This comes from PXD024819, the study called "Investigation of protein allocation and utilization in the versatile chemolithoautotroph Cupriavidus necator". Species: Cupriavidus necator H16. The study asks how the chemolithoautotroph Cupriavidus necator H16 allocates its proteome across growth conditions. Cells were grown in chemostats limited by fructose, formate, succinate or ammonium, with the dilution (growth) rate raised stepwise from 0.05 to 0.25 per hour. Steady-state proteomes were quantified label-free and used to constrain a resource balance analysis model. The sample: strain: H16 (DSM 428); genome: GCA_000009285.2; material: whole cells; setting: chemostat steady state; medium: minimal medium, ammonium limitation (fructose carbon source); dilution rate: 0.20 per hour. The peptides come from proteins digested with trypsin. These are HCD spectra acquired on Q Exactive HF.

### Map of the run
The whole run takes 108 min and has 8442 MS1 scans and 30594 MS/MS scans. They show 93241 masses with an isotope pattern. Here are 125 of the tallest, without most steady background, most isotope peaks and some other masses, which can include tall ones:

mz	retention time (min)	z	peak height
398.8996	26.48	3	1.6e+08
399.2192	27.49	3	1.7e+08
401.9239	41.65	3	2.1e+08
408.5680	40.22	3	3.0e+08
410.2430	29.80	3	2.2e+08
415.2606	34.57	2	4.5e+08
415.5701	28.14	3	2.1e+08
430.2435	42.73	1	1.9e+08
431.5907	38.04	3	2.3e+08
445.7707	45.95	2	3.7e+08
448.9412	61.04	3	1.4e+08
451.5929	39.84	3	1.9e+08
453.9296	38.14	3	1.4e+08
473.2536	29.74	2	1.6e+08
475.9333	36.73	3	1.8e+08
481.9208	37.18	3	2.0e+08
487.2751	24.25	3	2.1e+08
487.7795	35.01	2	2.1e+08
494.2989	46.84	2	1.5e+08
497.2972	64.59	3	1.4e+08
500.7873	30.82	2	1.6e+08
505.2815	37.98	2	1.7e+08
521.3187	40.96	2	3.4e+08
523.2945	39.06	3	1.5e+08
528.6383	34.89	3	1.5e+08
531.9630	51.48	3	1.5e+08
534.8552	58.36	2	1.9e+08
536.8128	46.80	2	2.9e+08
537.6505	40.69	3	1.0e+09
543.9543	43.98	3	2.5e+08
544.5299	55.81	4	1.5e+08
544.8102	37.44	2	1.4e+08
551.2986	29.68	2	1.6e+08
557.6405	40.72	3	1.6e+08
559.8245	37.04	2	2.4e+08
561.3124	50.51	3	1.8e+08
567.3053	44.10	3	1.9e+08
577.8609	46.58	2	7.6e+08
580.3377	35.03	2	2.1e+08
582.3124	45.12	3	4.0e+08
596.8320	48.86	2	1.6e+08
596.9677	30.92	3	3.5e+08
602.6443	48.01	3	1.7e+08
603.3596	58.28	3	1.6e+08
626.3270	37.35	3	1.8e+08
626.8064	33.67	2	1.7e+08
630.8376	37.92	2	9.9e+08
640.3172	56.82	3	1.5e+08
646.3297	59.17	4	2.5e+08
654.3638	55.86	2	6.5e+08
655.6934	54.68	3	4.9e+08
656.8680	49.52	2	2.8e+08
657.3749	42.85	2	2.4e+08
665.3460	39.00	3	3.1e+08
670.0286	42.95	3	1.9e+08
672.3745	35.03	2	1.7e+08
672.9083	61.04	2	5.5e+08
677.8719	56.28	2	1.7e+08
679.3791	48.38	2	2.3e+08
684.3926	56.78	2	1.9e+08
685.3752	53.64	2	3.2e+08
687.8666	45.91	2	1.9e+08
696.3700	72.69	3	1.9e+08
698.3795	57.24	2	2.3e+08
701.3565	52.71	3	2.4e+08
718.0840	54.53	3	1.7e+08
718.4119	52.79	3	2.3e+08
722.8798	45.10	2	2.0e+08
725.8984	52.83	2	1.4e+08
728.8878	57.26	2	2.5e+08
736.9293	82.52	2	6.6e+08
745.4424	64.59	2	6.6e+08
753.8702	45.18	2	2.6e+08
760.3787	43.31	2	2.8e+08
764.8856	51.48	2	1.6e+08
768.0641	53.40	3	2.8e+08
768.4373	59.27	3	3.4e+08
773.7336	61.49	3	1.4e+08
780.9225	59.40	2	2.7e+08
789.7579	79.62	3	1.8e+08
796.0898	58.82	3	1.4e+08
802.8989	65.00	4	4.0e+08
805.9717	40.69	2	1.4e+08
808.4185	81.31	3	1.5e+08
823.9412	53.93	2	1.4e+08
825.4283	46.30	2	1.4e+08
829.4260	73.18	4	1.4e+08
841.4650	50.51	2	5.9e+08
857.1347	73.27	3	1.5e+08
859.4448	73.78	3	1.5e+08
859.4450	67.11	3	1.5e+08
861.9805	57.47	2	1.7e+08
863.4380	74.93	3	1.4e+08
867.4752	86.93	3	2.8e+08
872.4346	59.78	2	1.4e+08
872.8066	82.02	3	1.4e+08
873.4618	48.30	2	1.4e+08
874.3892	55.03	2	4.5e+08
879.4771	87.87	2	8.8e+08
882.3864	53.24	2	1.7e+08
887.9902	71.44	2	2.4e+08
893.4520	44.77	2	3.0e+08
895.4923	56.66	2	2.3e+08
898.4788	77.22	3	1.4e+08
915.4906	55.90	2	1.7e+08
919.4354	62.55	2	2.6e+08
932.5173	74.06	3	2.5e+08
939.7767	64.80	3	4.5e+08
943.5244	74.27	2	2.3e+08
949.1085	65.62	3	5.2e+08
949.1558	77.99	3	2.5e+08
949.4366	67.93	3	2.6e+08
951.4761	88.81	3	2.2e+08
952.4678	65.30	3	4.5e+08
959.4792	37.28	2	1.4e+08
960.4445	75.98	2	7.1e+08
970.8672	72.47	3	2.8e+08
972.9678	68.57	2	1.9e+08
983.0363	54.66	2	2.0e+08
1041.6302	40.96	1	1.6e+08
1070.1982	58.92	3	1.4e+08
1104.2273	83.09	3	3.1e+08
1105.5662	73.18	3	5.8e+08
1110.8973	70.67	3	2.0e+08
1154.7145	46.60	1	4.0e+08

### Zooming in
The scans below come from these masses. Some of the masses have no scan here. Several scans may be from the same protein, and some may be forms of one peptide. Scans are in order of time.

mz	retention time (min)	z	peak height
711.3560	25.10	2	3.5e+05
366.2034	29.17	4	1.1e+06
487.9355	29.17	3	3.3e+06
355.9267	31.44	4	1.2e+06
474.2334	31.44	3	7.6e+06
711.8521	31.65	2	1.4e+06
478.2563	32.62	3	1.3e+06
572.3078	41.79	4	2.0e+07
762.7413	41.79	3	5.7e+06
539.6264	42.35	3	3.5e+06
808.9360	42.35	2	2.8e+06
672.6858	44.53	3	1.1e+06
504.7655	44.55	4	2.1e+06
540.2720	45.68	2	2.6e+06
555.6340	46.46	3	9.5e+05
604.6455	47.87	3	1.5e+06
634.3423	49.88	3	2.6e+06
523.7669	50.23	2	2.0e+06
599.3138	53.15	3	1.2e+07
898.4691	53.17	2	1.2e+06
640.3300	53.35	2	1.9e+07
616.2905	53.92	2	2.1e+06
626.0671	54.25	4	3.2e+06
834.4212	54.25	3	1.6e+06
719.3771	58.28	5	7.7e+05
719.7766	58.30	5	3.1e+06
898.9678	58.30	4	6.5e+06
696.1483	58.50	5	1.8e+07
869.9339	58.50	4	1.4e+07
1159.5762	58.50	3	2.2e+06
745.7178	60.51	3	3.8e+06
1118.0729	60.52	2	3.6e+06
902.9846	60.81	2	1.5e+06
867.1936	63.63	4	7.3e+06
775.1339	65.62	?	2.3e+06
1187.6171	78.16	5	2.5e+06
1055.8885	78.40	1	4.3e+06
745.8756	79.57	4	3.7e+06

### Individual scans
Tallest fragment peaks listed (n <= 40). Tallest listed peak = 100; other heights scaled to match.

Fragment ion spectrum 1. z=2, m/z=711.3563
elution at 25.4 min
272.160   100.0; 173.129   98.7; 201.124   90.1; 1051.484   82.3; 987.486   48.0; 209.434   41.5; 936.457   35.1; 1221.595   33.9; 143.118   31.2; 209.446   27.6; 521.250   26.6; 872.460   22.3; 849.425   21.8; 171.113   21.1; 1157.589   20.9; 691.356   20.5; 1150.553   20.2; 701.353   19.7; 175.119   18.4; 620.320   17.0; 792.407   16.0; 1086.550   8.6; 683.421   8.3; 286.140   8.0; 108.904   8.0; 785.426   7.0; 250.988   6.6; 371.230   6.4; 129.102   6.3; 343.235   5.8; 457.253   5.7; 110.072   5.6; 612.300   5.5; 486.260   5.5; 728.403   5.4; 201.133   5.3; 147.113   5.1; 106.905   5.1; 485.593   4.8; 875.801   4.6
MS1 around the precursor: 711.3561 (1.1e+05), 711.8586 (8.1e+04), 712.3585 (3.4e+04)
Fragment annotation:
143.118,VA-CO internal
171.113,VA internal
173.129,a2
175.119,y1
201.124,b2
272.160,b3
286.140,AVD internal
343.235,a4
371.230,b4
457.253,y4-CH4SO
486.260,b5
521.250,y4
612.300,b7-H2O
620.320,y5
691.356,y6
728.403,y7-CH4SO
785.426,y8-CH4SO
792.407,y7
849.425,y8
872.460,y9-CH4SO
936.457,y9
987.486,y10-CH4SO
1051.484,y10
1086.550,y11-CH4SO
1150.553,y11
1157.589,y12-CH4SO
1221.595,y12
Rank 1: TVAVDSGTAVQAM[Oxidation]R (prob. 0.99)

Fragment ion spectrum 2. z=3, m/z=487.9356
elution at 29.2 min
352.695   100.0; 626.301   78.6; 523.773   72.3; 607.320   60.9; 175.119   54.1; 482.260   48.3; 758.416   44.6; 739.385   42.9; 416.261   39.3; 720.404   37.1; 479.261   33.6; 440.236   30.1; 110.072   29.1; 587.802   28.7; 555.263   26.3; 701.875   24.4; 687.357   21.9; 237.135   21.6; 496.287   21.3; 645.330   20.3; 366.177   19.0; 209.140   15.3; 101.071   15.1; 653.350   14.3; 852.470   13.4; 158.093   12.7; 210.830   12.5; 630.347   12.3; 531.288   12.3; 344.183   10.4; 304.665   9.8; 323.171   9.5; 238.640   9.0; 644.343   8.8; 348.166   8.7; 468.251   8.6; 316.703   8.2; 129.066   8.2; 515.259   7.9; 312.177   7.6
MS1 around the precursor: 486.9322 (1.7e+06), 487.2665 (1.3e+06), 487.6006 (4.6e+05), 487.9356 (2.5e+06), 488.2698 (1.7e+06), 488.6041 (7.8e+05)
Fragment annotation:
101.071,immonium Q
158.093,y1-NH3
175.119,y1
238.640,b3++
323.171,y5++
344.183,b5-NH3++
352.695,b5++
416.261,y3
482.260,prec-NH3+++
515.259,b8-NH3++
523.773,b8++
531.288,y4
587.802,b9++
644.343,b10++
645.330,y5
653.350,y10++
687.357,b5-NH3
758.416,y6
Rank 1: RYRLDLNDQLR (prob. 0.99)
Probably mixed in: HVEIQILADQHR, 3+, precursor 486.93. Ions: b2 237.135, y2 312.177, b3 366.177, y3 440.236, b4 479.261, y4 555.263, b5 607.320, y5 626.301, b6 720.404, y6 739.385, y7 852.470

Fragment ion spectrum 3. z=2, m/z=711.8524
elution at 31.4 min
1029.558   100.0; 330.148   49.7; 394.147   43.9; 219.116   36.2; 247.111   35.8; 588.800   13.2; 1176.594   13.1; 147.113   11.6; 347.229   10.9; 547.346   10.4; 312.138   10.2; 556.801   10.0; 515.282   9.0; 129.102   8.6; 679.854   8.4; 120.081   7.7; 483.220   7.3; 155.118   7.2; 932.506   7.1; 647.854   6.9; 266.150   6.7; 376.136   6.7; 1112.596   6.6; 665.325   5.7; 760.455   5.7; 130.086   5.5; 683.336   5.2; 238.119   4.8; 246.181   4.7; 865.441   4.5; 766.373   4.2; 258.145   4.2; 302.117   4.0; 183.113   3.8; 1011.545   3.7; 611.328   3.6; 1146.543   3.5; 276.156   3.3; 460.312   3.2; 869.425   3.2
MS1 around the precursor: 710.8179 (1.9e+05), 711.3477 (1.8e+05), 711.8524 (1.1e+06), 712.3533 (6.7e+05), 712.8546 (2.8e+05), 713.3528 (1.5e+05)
Fragment annotation:
120.081,immonium F
129.102,y1-H2O
130.086,y1-NH3
147.113,y1
258.145,y2-H2O
276.156,y2
869.425,b7
Rank 1: RHEFDLAFEEK selected as M+2 (prob. 0.45)

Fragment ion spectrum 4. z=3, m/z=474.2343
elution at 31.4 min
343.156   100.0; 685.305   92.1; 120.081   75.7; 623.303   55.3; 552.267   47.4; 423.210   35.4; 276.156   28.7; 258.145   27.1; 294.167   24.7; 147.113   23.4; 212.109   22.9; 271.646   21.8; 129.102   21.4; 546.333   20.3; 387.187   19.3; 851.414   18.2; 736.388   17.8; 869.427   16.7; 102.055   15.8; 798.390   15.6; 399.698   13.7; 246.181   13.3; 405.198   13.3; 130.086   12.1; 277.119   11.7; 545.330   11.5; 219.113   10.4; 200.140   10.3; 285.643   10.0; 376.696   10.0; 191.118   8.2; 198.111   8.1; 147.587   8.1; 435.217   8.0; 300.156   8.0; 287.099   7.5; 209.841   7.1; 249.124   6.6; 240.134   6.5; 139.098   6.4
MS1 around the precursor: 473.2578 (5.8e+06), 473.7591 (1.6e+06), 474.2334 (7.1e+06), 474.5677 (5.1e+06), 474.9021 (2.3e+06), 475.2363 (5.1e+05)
Fragment annotation:
102.055,immonium E
120.081,immonium F
129.102,y1-H2O
130.086,y1-NH3
147.113,y1
147.587,b2++
191.118,AF-CO internal
212.109,b3++
219.113,AF internal
249.124,EF-CO internal
258.145,y2-H2O
276.156,y2
277.119,EF internal
285.643,b4++
294.167,b2
300.156,DLA internal
343.156,b5++
387.187,y3-H2O
399.698,b6++
405.198,y3
423.210,b3
435.217,b7++
552.267,y4
623.303,y5
685.305,b5
736.388,y6
798.390,b6
851.414,y7
869.427,b7
Rank 1: RHEFDLAFEEK (prob. 0.99)

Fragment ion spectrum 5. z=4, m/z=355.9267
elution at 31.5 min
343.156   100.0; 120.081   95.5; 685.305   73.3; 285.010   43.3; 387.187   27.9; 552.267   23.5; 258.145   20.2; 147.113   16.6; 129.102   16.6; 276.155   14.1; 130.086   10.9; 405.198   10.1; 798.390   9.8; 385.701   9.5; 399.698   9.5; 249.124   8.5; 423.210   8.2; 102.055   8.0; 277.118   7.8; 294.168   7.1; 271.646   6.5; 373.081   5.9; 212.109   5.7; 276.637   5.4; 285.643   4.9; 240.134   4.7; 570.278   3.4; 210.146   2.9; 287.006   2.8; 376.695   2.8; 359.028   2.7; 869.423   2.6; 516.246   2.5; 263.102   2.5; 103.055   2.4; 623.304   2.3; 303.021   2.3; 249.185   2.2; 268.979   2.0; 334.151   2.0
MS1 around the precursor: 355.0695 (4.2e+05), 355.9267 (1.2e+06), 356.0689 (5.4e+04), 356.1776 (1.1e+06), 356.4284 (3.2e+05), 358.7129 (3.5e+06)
The same neutral mass as scan 4, at another charge and at about the same time. Recurring here: scan 4's b6, b6++, b7, y1, y2, y3, y4 and y5.
Fragment annotation:
102.055,immonium E
120.081,immonium F
129.102,y1-H2O
130.086,y1-NH3
147.113,y1
212.109,b3++
249.124,EF-CO internal
258.145,y2-H2O
263.102,FD internal
276.155,y2
276.637,y4++
277.118,EF internal
285.643,b4++
294.168,b2
334.151,b5-H2O++
343.156,b5++
387.187,y3-H2O
399.698,b6++
405.198,y3
423.210,b3
552.267,y4
570.278,b4
623.304,y5
685.305,b5
798.390,b6
869.423,b7
Rank 1: RHEFDLAFEEK (prob. 0.99)

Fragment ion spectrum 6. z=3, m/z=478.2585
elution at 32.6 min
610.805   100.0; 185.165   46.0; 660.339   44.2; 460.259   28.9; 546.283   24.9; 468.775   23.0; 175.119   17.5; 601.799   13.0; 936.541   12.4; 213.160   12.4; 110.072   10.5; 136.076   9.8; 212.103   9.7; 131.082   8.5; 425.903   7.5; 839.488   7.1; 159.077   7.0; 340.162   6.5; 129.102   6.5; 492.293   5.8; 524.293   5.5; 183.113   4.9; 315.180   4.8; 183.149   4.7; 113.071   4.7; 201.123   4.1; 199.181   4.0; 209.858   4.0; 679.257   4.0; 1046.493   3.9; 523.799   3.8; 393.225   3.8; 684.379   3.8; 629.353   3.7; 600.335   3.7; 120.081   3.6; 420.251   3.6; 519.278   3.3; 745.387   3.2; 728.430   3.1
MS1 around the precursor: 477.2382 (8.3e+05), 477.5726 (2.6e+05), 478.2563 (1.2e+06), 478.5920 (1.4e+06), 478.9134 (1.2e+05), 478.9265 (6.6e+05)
Fragment annotation:
120.081,immonium F
175.119,y1
185.165,a2
213.160,b2
460.259,y7++
546.283,y9++
601.799,y10-H2O++
610.805,y10++
660.339,y11++
684.379,y5-NH3
Rank 1: IVEGDAFQRLER (prob. 0.90)

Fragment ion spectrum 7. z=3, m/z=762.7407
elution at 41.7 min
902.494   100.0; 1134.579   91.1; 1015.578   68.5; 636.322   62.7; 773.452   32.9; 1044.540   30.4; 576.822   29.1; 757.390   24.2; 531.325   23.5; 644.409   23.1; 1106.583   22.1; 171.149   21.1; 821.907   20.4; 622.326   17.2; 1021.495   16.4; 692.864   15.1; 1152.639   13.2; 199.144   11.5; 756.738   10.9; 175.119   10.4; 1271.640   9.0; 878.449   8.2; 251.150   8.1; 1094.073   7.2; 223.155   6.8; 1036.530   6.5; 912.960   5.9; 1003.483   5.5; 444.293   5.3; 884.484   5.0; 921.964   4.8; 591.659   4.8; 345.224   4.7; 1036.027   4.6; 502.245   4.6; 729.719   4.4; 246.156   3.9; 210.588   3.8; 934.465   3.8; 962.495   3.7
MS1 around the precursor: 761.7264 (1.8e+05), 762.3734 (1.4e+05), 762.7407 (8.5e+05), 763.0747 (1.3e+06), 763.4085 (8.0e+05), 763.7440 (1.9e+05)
Fragment annotation:
171.149,a2
175.119,y1
199.144,b2
223.155,IH-CO internal
246.156,y2
251.150,IH internal
345.224,y3
444.293,y4
502.245,b9-H2O++
531.325,y5
576.822,y10++
636.322,b11++
644.409,y6
692.864,b12++
729.719,y19+++
756.738,prec-H2O+++
757.390,b13++
773.452,y7
821.907,b14++
878.449,b15++
884.484,y8-H2O
902.494,y8
912.960,b16-H2O++
921.964,b16++
934.465,b8
962.495,b17-H2O++
1003.483,b9-H2O
1015.578,y9
1021.495,b9
1036.027,y18-NH3++
1036.530,y18-NH3++ iso1
1044.540,y18++
1094.073,y19++
1106.583,a10
1134.579,b10
1152.639,y10
1271.640,b11
Rank 1: VVAEDRYTSIHIEELSVVAR (prob. 0.99)

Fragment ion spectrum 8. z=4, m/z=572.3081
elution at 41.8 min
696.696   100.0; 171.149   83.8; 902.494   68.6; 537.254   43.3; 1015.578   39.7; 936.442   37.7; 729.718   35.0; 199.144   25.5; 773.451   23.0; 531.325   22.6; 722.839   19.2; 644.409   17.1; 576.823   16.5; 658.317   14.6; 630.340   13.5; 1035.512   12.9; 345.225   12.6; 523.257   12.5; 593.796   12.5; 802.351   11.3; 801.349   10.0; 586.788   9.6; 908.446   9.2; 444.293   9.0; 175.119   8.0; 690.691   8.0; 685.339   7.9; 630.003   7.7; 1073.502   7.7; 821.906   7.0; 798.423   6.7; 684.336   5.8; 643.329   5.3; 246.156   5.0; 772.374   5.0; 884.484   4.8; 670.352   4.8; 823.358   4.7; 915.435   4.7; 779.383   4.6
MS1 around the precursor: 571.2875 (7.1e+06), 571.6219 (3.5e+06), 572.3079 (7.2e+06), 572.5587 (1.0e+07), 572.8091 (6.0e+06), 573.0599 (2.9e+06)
The same neutral mass as scan 7, at another charge and at about the same time. Shared peaks include that scan's y4, y5, y6, y7, y8, y9, y10++ and y19+++.
Fragment annotation:
171.149,a2
175.119,y1
199.144,b2
246.156,y2
345.225,y3
444.293,y4
531.325,y5
576.823,y10++
630.003,y16+++
630.340,y16+++ iso1
644.409,y6
670.352,b6
696.696,y18+++
729.718,y19+++
773.451,y7
821.906,b14++
884.484,y8-H2O
902.494,y8
1015.578,y9
Rank 1: VVAEDRYTSIHIEELSVVAR (prob. 0.99)

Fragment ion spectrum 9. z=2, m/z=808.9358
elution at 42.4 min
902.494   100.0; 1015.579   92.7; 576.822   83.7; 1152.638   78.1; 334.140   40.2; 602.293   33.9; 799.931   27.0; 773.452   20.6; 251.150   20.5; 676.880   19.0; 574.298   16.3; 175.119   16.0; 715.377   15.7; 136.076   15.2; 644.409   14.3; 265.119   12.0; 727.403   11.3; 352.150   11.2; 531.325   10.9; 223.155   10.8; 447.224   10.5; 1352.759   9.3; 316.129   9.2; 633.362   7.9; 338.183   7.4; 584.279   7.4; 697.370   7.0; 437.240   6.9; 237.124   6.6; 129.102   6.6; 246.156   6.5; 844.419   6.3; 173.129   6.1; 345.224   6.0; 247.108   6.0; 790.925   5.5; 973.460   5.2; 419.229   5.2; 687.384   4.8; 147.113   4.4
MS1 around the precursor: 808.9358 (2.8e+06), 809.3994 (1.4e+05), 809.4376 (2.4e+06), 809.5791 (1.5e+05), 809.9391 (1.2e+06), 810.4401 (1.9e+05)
Relative to scan 7, this peptide measures about 669.34 Da lighter. The peaks in common include that scan's y3, y5, y6, y7, y8, y9, y10 and y10++. Moved by the same mass: scan 7's b8 to 265.119 (b2 here), b9 to 352.150 (b3 here), b11 to 602.293 (b5 here).
Fragment annotation:
136.076,immonium Y
175.119,y1
223.155,IH-CO internal
237.124,a2
246.156,y2
247.108,b2-H2O
251.150,IH internal
265.119,b2
334.140,b3-H2O
338.183,SIH internal
345.224,y3
352.150,b3
447.224,b4-H2O
531.325,y5
574.298,a5
576.822,y10++
584.279,b5-H2O
602.293,b5
633.362,y11++
644.409,y6
676.880,y12++
687.384,a6
697.370,b6-H2O
715.377,b6
727.403,y13++
773.452,y7
799.931,prec-H2O++
844.419,b7
902.494,y8
973.460,b8
1015.579,y9
1152.638,y10
1352.759,y12
Rank 1: YTSIHIEELSVVAR (prob. 0.99)

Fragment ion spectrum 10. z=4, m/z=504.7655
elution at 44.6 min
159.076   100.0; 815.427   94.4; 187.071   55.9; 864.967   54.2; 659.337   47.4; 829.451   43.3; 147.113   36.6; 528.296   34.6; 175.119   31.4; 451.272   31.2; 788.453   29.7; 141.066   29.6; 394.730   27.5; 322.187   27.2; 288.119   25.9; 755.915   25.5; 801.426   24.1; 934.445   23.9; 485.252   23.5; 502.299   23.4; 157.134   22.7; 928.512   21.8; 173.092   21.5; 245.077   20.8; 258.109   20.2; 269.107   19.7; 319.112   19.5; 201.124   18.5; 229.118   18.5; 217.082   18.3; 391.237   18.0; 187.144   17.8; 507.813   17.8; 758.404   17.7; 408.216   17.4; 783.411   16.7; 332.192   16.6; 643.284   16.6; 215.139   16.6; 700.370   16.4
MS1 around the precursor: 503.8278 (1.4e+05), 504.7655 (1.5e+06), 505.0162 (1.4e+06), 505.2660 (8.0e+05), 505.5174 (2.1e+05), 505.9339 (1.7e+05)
Fragment annotation:
141.066,b2-H2O
147.113,y1
159.076,b2
187.071,GE internal
187.144,TL-CO internal
201.124,VT internal
215.139,TL internal
258.109,GEA internal
269.107,MH internal
288.119,b3
391.237,y3
408.216,y7++
528.296,y4
659.337,y5
755.915,y13++
758.404,y6
815.427,y7
829.451,y14++
864.967,y15++
928.512,y8
Rank 1: TGEAFERPVTLGVMHMLK (prob. 0.99)

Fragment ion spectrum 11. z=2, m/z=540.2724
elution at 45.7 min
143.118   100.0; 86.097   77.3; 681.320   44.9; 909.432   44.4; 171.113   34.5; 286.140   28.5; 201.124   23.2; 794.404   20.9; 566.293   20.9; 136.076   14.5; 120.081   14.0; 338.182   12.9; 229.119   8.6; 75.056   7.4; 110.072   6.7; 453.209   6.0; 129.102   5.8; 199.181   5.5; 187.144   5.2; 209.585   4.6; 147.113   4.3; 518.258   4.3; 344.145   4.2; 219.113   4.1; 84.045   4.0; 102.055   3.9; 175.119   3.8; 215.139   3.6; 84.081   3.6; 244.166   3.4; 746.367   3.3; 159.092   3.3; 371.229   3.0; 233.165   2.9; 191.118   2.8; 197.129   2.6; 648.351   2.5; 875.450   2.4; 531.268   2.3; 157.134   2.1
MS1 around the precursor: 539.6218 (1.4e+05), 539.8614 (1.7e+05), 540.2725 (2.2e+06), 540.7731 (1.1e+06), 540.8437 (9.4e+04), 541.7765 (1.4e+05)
Fragment annotation:
86.097,immonium L/I
136.076,immonium Y
143.118,a2
171.113,b2
201.124,ID-CO internal
229.119,ID internal
286.140,b3
338.182,y2
344.145,DID internal
453.209,y3
531.268,prec-H2O++
566.293,y4
681.320,y5
794.404,y6
909.432,y7
Rank 1: GIDIDLDRY (prob. 0.99)

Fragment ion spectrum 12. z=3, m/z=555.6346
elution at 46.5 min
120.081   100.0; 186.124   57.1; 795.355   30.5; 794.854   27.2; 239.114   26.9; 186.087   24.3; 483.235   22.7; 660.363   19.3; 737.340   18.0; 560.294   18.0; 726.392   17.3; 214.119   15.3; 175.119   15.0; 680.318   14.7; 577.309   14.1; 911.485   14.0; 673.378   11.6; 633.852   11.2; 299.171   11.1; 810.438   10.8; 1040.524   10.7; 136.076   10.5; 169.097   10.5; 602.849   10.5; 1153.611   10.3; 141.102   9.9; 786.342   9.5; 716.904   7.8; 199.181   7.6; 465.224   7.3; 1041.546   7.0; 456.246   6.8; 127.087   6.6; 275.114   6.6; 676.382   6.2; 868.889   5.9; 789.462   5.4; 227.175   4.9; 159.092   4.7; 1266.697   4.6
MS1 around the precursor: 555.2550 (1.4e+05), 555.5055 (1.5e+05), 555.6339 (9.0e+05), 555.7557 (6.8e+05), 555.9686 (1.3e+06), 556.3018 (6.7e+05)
Fragment annotation:
159.092,immonium W
175.119,y1
186.124,a2
214.119,b2
299.171,GQI internal
456.246,y8++
560.294,y5
577.309,y10++
633.852,y11++
673.378,y6
726.392,y13++
810.438,y7
911.485,y8
1040.524,y9
1153.611,y10
1266.697,y11
Rank 1: NVGQILETHLGWAAR (prob. 0.99)

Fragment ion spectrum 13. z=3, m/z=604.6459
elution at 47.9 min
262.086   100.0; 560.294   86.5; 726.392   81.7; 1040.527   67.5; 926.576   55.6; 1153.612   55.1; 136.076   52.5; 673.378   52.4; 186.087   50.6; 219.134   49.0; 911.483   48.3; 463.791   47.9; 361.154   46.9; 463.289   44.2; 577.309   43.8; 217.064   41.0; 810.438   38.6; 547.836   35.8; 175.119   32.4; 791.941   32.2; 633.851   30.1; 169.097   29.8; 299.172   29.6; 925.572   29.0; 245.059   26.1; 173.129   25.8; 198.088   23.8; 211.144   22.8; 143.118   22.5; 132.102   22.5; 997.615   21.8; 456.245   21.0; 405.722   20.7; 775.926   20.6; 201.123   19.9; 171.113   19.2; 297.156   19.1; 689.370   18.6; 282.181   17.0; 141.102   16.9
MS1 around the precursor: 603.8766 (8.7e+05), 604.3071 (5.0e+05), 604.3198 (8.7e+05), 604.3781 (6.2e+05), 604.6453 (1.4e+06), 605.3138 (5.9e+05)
Compared with scan 12, the neutral mass is about 147.03 Da heavier. Shared peaks include scan 12's y7, y8, y8++, y9, y10, y10++, y11++ and y13++. Moved by the same mass: scan 12's b2 to 361.154 (b3 here).
Fragment annotation:
143.118,LG-CO internal
171.113,LG internal
175.119,y1
186.087,GQ internal
198.088,b2-CH4SO
245.059,b2-NH3
262.086,b2
297.156,b3-CH4SO
299.172,GQI internal
361.154,b3
405.722,y7++
456.245,y8++
560.294,y5
577.309,y10++
633.851,y11++
673.378,y6
689.370,y12-NH3++
726.392,y13++
775.926,y14++
810.438,y7
911.483,y8
1040.527,y9
1153.612,y10
Rank 1: M[Oxidation]NVGQILETHLGWAAR (prob. 0.99)

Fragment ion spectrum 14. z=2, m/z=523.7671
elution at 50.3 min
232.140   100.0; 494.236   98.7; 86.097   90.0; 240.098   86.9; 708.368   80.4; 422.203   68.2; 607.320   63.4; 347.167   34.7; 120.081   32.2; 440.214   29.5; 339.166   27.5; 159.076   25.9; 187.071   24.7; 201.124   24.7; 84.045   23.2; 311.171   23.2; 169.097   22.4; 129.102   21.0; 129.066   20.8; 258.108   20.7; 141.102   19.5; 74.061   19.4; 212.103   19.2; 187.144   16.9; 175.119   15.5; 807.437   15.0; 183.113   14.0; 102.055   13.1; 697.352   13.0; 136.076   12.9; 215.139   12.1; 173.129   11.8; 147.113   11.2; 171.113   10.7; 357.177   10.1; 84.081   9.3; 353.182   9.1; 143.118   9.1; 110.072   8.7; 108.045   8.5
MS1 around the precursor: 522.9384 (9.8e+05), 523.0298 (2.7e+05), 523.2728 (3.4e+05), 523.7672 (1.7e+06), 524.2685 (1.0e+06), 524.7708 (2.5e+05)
Fragment annotation:
74.061,immonium T
84.045,a1
86.097,immonium L/I
120.081,immonium F
173.129,VT-CO internal
175.119,y1
183.113,VT-H2O internal
187.144,TL-CO internal
201.124,VT internal
212.103,a2
215.139,TL internal
232.140,y2
240.098,b2
311.171,a3
339.166,b3
347.167,y3
422.203,b4-H2O
440.214,b4
494.236,y4
607.320,y5
708.368,y6
807.437,y7
Rank 1: [Gln->pyro-Glu]-QQVTLFDGR (prob. 0.99)

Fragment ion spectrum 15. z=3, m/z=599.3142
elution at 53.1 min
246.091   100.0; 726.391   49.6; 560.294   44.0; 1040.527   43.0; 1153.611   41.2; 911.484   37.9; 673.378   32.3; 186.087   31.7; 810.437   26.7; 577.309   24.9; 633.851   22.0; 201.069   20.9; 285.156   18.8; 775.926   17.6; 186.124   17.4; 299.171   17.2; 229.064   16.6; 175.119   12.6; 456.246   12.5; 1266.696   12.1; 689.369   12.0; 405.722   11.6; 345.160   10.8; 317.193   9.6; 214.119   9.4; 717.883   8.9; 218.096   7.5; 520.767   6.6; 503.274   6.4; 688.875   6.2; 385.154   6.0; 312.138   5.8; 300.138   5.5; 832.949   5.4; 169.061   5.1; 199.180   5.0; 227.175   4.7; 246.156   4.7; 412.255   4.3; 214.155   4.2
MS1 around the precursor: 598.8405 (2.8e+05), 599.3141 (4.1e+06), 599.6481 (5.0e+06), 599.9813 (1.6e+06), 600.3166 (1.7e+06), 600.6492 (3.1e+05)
Compared with scan 13, the neutral mass is about 16.00 Da lighter. Shared peaks include that scan's y8, y8++, y9, y10, y10++, y11++, y13++ and y14++. Shifted by that mass: that scan's b2 to 246.091, b3 to 345.160.
Fragment annotation:
175.119,y1
186.087,GQ internal
186.124,NV-CO internal
199.180,IL-CO internal
214.119,NV internal
218.096,a2
227.175,IL internal
229.064,b2-NH3
246.091,b2
246.156,y2
285.156,VGQ internal
299.171,GQI internal
317.193,y3
345.160,b3
385.154,b4-NH3
405.722,y7++
412.255,GQIL internal
456.246,y8++
503.274,y4
520.767,y9++
560.294,y5
577.309,y10++
633.851,y11++
673.378,y6
688.875,y12-H2O++
689.369,y12-NH3++
717.883,y13-NH3++
726.391,y13++
775.926,y14++
810.437,y7
832.949,y15++
911.484,y8
1040.527,y9
1153.611,y10
1266.696,y11
Rank 1: MNVGQILETHLGWAAR (prob. 0.99)

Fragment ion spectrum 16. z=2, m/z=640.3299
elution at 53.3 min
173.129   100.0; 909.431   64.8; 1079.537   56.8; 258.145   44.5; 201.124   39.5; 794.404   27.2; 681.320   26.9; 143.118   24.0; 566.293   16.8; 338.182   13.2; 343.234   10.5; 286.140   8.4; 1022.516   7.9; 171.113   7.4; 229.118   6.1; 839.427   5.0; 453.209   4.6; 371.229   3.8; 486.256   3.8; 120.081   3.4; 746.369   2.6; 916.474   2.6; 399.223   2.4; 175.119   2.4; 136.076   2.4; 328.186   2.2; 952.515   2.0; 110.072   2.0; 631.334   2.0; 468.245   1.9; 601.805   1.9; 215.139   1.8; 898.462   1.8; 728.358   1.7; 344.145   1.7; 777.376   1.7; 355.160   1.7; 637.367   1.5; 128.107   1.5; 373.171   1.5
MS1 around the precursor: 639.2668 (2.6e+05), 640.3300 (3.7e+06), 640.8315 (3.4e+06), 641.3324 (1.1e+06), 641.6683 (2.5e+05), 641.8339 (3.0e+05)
Relative to scan 11, the neutral mass is about 200.12 Da heavier. Shared peaks include scan 11's y2, y3, y4, y5, y6 and y7. Shifted by that mass: that scan's b2 to 371.229 (b4 here), b3 to 486.256 (b5 here).
Fragment annotation:
136.076,immonium Y
143.118,LG-CO internal
171.113,LG internal
173.129,a2
201.124,b2
229.118,ID internal
258.145,b3
286.140,GID internal
338.182,y2
343.234,a4
344.145,DID internal
371.229,b4
399.223,LGID internal
453.209,y3
468.245,b5-H2O
486.256,b5
566.293,y4
681.320,y5
777.376,y6-NH3
794.404,y6
909.431,y7
1022.516,y8
1079.537,y9
Rank 1: SLGIDIDLDRY (prob. 0.99)

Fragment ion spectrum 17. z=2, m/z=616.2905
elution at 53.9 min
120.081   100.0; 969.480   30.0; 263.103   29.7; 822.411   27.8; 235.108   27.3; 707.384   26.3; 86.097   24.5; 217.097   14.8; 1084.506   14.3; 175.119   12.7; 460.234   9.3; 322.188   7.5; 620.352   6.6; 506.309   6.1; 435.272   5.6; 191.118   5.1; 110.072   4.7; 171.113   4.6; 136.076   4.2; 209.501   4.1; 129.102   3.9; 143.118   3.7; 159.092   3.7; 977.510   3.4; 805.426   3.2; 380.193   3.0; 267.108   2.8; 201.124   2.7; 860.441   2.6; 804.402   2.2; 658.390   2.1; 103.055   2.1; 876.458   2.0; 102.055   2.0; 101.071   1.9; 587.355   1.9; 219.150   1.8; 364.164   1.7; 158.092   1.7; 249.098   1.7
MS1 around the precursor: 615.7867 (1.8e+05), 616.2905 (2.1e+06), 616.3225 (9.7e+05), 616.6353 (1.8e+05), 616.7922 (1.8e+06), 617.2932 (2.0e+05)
Fragment annotation: no ion series assigned
Rank 1: unknown

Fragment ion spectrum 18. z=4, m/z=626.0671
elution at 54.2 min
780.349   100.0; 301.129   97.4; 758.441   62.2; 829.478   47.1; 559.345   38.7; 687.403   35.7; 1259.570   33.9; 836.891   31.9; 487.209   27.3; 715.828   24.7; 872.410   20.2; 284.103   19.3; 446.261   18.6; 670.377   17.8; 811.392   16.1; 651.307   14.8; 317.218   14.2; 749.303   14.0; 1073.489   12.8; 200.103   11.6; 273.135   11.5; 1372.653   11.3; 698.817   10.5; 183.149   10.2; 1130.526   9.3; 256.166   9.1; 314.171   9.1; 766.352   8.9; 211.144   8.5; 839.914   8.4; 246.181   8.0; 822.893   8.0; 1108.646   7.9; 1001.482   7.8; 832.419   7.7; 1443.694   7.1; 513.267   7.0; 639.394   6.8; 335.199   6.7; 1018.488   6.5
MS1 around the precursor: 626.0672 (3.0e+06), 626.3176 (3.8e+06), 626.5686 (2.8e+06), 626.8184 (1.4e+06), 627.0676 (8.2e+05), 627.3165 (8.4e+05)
Fragment annotation:
200.103,AQ internal
246.181,y2
256.166,LAA internal
273.135,a2
301.129,b2
314.171,ELA internal
317.218,y3
335.199,y6-H2O++
446.261,y4
487.209,b3
559.345,y5
651.307,b10++
670.377,y6-NH3
687.403,y6
715.828,b11++
749.303,b5
758.441,y7
780.349,b12++
829.478,y8
836.891,b13++
872.410,b14++
1018.488,b7
Rank 1: YHWFDIRPADEELAAQLEAVK (prob. 0.99)

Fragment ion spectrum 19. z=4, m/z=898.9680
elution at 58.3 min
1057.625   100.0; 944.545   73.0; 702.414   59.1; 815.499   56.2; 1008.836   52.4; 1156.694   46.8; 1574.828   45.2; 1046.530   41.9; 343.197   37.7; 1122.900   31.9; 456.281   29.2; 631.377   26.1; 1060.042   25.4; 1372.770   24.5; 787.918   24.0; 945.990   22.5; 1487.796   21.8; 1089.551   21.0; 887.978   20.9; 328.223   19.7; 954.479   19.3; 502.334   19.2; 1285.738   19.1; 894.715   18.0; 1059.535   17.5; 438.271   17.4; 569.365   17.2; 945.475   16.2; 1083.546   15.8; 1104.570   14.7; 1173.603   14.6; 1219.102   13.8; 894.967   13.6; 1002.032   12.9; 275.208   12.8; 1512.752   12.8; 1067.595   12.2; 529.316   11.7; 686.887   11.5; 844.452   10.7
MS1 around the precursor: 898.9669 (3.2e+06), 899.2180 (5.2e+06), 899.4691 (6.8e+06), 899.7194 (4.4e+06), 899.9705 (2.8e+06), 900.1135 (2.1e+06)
Fragment annotation:
275.208,y2
328.223,b3
343.197,y6-NH3++
438.271,b4-H2O
456.281,b4
502.334,y4
529.316,y9++
569.365,b5
631.377,y5
686.887,y12++
702.414,y6
787.918,y14++
815.499,y7
844.452,y15++
887.978,y16++
894.715,prec-NH3++++
894.967,prec-NH3++++ iso1
944.545,y8
954.479,y26+++
1002.032,y18++
1008.836,y27+++
1046.530,y28+++
1057.625,y9
1059.535,y19++
1060.042,y19++ iso1
1122.900,y30+++
1156.694,y10
1173.603,y21++
1285.738,y11
1372.770,y12
1487.796,y13
1512.752,y27++
1574.828,y14
Rank 1: LLTQIYNESGKVEDLDSLSDSEVLELAENLKK (prob. 0.99)

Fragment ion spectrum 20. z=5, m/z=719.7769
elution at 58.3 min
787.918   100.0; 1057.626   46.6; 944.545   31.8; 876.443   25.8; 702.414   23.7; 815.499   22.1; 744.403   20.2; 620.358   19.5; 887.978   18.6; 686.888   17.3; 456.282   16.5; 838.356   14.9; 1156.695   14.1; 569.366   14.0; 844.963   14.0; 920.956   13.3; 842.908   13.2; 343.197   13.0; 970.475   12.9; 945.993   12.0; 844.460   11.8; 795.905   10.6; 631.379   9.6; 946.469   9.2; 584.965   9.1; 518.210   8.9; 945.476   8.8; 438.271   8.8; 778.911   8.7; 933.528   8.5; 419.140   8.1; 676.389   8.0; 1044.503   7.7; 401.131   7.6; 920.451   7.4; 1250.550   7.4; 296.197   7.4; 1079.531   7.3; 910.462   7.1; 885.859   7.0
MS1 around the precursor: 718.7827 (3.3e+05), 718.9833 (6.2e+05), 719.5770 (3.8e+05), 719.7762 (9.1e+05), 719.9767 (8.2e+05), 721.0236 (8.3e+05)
Fragment annotation:
343.197,y6-NH3++
419.140,SDSE internal
438.271,b4-H2O
456.282,b4
569.366,b5
631.379,y5
686.888,y12++
702.414,y6
744.403,y13++
778.911,y14-H2O++
787.918,y14++
795.905,b14++
815.499,y7
844.460,y15++
844.963,y15++ iso1
887.978,y16++
944.545,y8
1057.626,y9
1156.695,y10
Rank 1: LLTQIYNESGKVEDLDSLSDSEVLELAENLKK selected as M+2 (prob. 0.90)

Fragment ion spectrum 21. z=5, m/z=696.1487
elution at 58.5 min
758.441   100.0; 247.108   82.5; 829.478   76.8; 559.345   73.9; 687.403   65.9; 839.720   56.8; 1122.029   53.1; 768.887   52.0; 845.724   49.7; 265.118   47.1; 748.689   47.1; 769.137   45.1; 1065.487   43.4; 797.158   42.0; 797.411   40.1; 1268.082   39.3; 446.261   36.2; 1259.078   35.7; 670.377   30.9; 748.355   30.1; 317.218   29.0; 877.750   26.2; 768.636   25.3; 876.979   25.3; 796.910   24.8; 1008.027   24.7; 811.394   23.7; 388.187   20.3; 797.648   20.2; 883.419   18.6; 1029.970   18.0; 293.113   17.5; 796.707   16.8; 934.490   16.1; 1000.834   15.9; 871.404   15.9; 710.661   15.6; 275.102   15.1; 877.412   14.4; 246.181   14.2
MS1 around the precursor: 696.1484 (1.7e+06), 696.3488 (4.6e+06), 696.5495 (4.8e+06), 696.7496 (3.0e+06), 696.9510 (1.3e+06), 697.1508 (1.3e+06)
Against scan 18, the neutral mass is about 975.47 Da heavier. The peaks in common include that scan's y2, y3, y4, y5, y6, y7 and y8. Moved by the same mass, divided by the ion's charge: scan 18's b12++ to 1268.082 (b20++ here).
Fragment annotation:
246.181,y2
265.118,a2
275.102,b2-H2O
293.113,b2
317.218,y3
388.187,b3-H2O
446.261,y4
559.345,y5
670.377,y6-NH3
687.403,y6
758.441,y7
829.478,y8
845.724,b20+++
876.979,y16++
883.419,b21+++
934.490,y17++
1000.834,y25+++
1008.027,y18++
1259.078,b20-H2O++
1268.082,b20++
Rank 1: EYLADIDRYHWFDIRPADEELAAQLEAVK (prob. 0.90)

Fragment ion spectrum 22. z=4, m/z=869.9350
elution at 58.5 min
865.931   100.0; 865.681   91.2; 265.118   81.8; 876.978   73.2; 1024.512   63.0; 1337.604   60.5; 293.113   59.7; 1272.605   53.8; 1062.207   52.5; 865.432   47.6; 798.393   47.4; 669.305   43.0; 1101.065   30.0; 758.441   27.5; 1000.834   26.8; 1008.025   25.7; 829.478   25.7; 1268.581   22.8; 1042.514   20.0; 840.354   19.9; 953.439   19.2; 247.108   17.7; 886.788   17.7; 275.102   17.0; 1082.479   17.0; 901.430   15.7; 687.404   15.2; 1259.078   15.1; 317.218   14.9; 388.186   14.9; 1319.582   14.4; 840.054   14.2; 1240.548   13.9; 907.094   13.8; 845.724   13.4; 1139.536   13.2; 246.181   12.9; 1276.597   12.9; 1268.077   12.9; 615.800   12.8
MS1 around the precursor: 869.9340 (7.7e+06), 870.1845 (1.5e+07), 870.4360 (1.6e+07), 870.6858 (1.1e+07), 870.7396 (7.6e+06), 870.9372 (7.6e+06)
The same neutral mass as scan 21, at another charge and at about the same time. The peaks in common include that scan's y2, y3, y6, y7, y8, y16++, y18++ and y25+++.
Fragment annotation:
246.181,y2
265.118,a2
275.102,b2-H2O
293.113,b2
317.218,y3
388.186,b3-H2O
687.404,y6
758.441,y7
829.478,y8
845.724,b20+++
865.432,prec-H2O++++
865.681,prec-NH3++++
865.931,prec-NH3++++ iso1
876.978,y16++
907.094,b22+++
1000.834,y25+++
1008.025,y18++
1024.512,y26+++
1062.207,y27+++
1101.065,y19++
1139.536,b9
1259.078,b20-H2O++
1268.077,b20++
1268.581,b20++ iso1
1276.597,b10
Rank 1: EYLADIDRYHWFDIRPADEELAAQLEAVK (prob. 0.90)

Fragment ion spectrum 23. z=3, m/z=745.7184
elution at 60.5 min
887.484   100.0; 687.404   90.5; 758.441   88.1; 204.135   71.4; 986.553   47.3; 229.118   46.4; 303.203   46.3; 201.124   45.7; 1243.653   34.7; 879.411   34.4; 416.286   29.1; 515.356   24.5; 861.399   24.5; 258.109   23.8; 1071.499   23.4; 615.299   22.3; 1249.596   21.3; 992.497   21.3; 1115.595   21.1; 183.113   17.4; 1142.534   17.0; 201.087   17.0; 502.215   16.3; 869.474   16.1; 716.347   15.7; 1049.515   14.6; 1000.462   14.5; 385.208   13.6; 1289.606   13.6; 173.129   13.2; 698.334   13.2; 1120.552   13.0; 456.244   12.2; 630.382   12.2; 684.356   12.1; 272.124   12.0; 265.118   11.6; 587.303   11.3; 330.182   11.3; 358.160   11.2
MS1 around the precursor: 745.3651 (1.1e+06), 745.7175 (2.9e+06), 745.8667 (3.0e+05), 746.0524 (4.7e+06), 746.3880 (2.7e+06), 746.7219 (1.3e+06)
Fragment annotation:
201.087,AE internal
201.124,a2
204.135,y2
229.118,b2
258.109,GAE internal
265.118,TY internal
272.124,GDV internal
303.203,y3
358.160,b3
385.208,GDVL internal
416.286,y4
502.215,b5
515.356,y5
587.303,a6
615.299,b6
630.382,y6
687.404,y7
698.334,b7-H2O
716.347,b7
758.441,y8
861.399,b8-H2O
869.474,y9-H2O
879.411,b8
887.484,y9
986.553,y10
992.497,b9
1049.515,b10
1115.595,y11
1120.552,b11
1243.653,y13
1249.596,b12
Rank 1: LDESGITYIGAEVEAGDVLVGK (prob. 0.99)
Probably mixed in: VTFAADTLFDFDK, 2+, precursor 745.36. Ions: y8 1000.462, y9 1071.499, y10 1142.534, y11 1289.606

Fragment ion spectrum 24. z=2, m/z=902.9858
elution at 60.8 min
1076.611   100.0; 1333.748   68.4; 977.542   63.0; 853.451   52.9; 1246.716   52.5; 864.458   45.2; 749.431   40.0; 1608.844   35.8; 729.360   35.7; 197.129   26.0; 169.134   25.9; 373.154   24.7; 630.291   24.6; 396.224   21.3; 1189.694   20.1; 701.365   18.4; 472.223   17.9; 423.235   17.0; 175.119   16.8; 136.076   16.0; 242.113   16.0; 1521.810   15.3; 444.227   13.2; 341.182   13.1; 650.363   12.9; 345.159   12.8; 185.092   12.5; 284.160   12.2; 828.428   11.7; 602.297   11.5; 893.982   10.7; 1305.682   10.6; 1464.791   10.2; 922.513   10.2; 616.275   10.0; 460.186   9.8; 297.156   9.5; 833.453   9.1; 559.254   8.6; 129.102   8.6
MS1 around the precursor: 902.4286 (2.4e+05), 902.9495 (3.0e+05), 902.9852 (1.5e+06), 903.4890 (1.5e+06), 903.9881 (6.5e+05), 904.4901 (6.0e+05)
Fragment annotation:
169.134,a2
175.119,y1
185.092,PS internal
197.129,b2
242.113,PSG internal
284.160,b3
341.182,b4
373.154,PSGM internal
423.235,y3
444.227,a5
460.186,PSGMS internal
472.223,b5
559.254,b6
616.275,b7
650.363,y5
701.365,a8
729.360,b8
749.431,y6
828.428,b9
853.451,y16++
864.458,y7
893.982,prec-H2O++
977.542,y8
1076.611,y9
1189.694,y10
1246.716,y11
1333.748,y12
1464.791,y13
1521.810,y14
1608.844,y15
Rank 1: VPSGMSGIVIDVQVFTR (prob. 0.99)

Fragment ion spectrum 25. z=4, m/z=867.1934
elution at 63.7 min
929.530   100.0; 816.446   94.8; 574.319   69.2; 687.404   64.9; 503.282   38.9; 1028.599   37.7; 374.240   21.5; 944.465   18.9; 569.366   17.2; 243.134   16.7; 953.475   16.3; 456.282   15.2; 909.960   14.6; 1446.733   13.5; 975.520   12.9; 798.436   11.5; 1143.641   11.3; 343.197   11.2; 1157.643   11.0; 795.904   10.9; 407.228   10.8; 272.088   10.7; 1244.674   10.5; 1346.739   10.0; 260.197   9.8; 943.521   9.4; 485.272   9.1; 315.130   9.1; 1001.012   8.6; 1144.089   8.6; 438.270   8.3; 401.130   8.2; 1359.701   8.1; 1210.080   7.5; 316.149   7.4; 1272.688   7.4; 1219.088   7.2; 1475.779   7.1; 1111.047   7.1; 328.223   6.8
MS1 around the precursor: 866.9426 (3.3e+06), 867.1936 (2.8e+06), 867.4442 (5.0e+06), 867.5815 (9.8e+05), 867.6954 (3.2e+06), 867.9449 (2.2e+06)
Fragment annotation:
243.134,LE internal
260.197,y2
315.130,AEN internal
316.149,LDS internal
328.223,b3
343.197,LTQ internal
374.240,y3
438.270,b4-H2O
456.282,b4
485.272,y4-H2O
503.282,y4
569.366,b5
574.319,y5
687.404,y6
795.904,b14++
798.436,y7-H2O
816.446,y7
909.960,b16++
929.530,y8
944.465,b17-H2O++
953.475,b17++
975.520,b8
1001.012,b18-H2O++
1028.599,y9
1111.047,b20++
1157.643,y10
1210.080,b22-H2O++
1219.088,b22++
1244.674,y11
1346.739,b12
1359.701,y12
1446.733,y13
1475.779,b13
Rank 1: LLTQIYNESGKVEDLDSLSDSEVLELAENLK selected as M+1 (prob. 0.99)

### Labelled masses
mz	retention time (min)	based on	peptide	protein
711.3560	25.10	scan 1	TVAVDSGTAVQAM[Oxidation]R	rpoB
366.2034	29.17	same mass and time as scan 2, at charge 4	RYRLDLNDQLR	rpoB
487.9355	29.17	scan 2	RYRLDLNDQLR	rpoB
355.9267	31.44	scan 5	RHEFDLAFEEK	rpoB
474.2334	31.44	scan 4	RHEFDLAFEEK	rpoB
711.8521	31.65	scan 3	RHEFDLAFEEK selected as M+2 (only a guess)	rpoB, if the peptide is right
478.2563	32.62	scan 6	IVEGDAFQRLER	rpoB
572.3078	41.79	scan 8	VVAEDRYTSIHIEELSVVAR	rpoB
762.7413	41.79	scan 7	VVAEDRYTSIHIEELSVVAR	rpoB
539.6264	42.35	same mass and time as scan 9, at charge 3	YTSIHIEELSVVAR	rpoB
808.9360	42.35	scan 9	YTSIHIEELSVVAR	rpoB
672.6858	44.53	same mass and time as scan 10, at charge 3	TGEAFERPVTLGVMHMLK	rpoB
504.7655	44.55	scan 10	TGEAFERPVTLGVMHMLK	rpoB
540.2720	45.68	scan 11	GIDIDLDRY	rpoB
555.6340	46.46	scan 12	NVGQILETHLGWAAR	rpoB
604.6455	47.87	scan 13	M[Oxidation]NVGQILETHLGWAAR	rpoB
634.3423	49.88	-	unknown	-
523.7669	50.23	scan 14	[Gln->pyro-Glu]-QQVTLFDGR	rpoB
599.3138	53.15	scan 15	MNVGQILETHLGWAAR	rpoB
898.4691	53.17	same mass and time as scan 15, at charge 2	MNVGQILETHLGWAAR	rpoB
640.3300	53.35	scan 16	SLGIDIDLDRY	rpoB
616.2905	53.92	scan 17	unknown	-
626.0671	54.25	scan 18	YHWFDIRPADEELAAQLEAVK	rpoB
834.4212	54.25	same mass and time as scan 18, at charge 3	YHWFDIRPADEELAAQLEAVK	rpoB
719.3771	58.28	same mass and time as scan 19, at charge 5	LLTQIYNESGKVEDLDSLSDSEVLELAENLKK	rpoB
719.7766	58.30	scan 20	LLTQIYNESGKVEDLDSLSDSEVLELAENLKK selected as M+2	rpoB
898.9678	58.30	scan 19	LLTQIYNESGKVEDLDSLSDSEVLELAENLKK	rpoB
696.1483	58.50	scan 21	EYLADIDRYHWFDIRPADEELAAQLEAVK	rpoB
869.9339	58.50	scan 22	EYLADIDRYHWFDIRPADEELAAQLEAVK	rpoB
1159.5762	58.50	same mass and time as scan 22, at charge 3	EYLADIDRYHWFDIRPADEELAAQLEAVK	rpoB
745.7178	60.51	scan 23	LDESGITYIGAEVEAGDVLVGK	rpoB
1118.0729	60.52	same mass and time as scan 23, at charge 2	LDESGITYIGAEVEAGDVLVGK	rpoB
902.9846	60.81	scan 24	VPSGMSGIVIDVQVFTR	rpoB
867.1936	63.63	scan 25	LLTQIYNESGKVEDLDSLSDSEVLELAENLK selected as M+1	rpoB
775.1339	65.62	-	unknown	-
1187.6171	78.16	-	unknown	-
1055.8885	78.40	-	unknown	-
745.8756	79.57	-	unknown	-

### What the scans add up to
- Scans 1, 2, 4, 5, 6, 7, 8, 9, 10, 11, 12, 13, 14, 15, 16, 18, 19, 20, 21, 22, 23, 24 and 25: 18 peptides of DNA-directed RNA polymerase subunit beta (rpoB, Q0K606). These scans cover residues 713-726, 828-847, 871-892, 926-942, 961-983, 1006-1034, 1041-1051, 1126-1141, 1163-1194, 1234-1260 and 1358-1368 of its 1368 residues. Scan 3 may belong here too.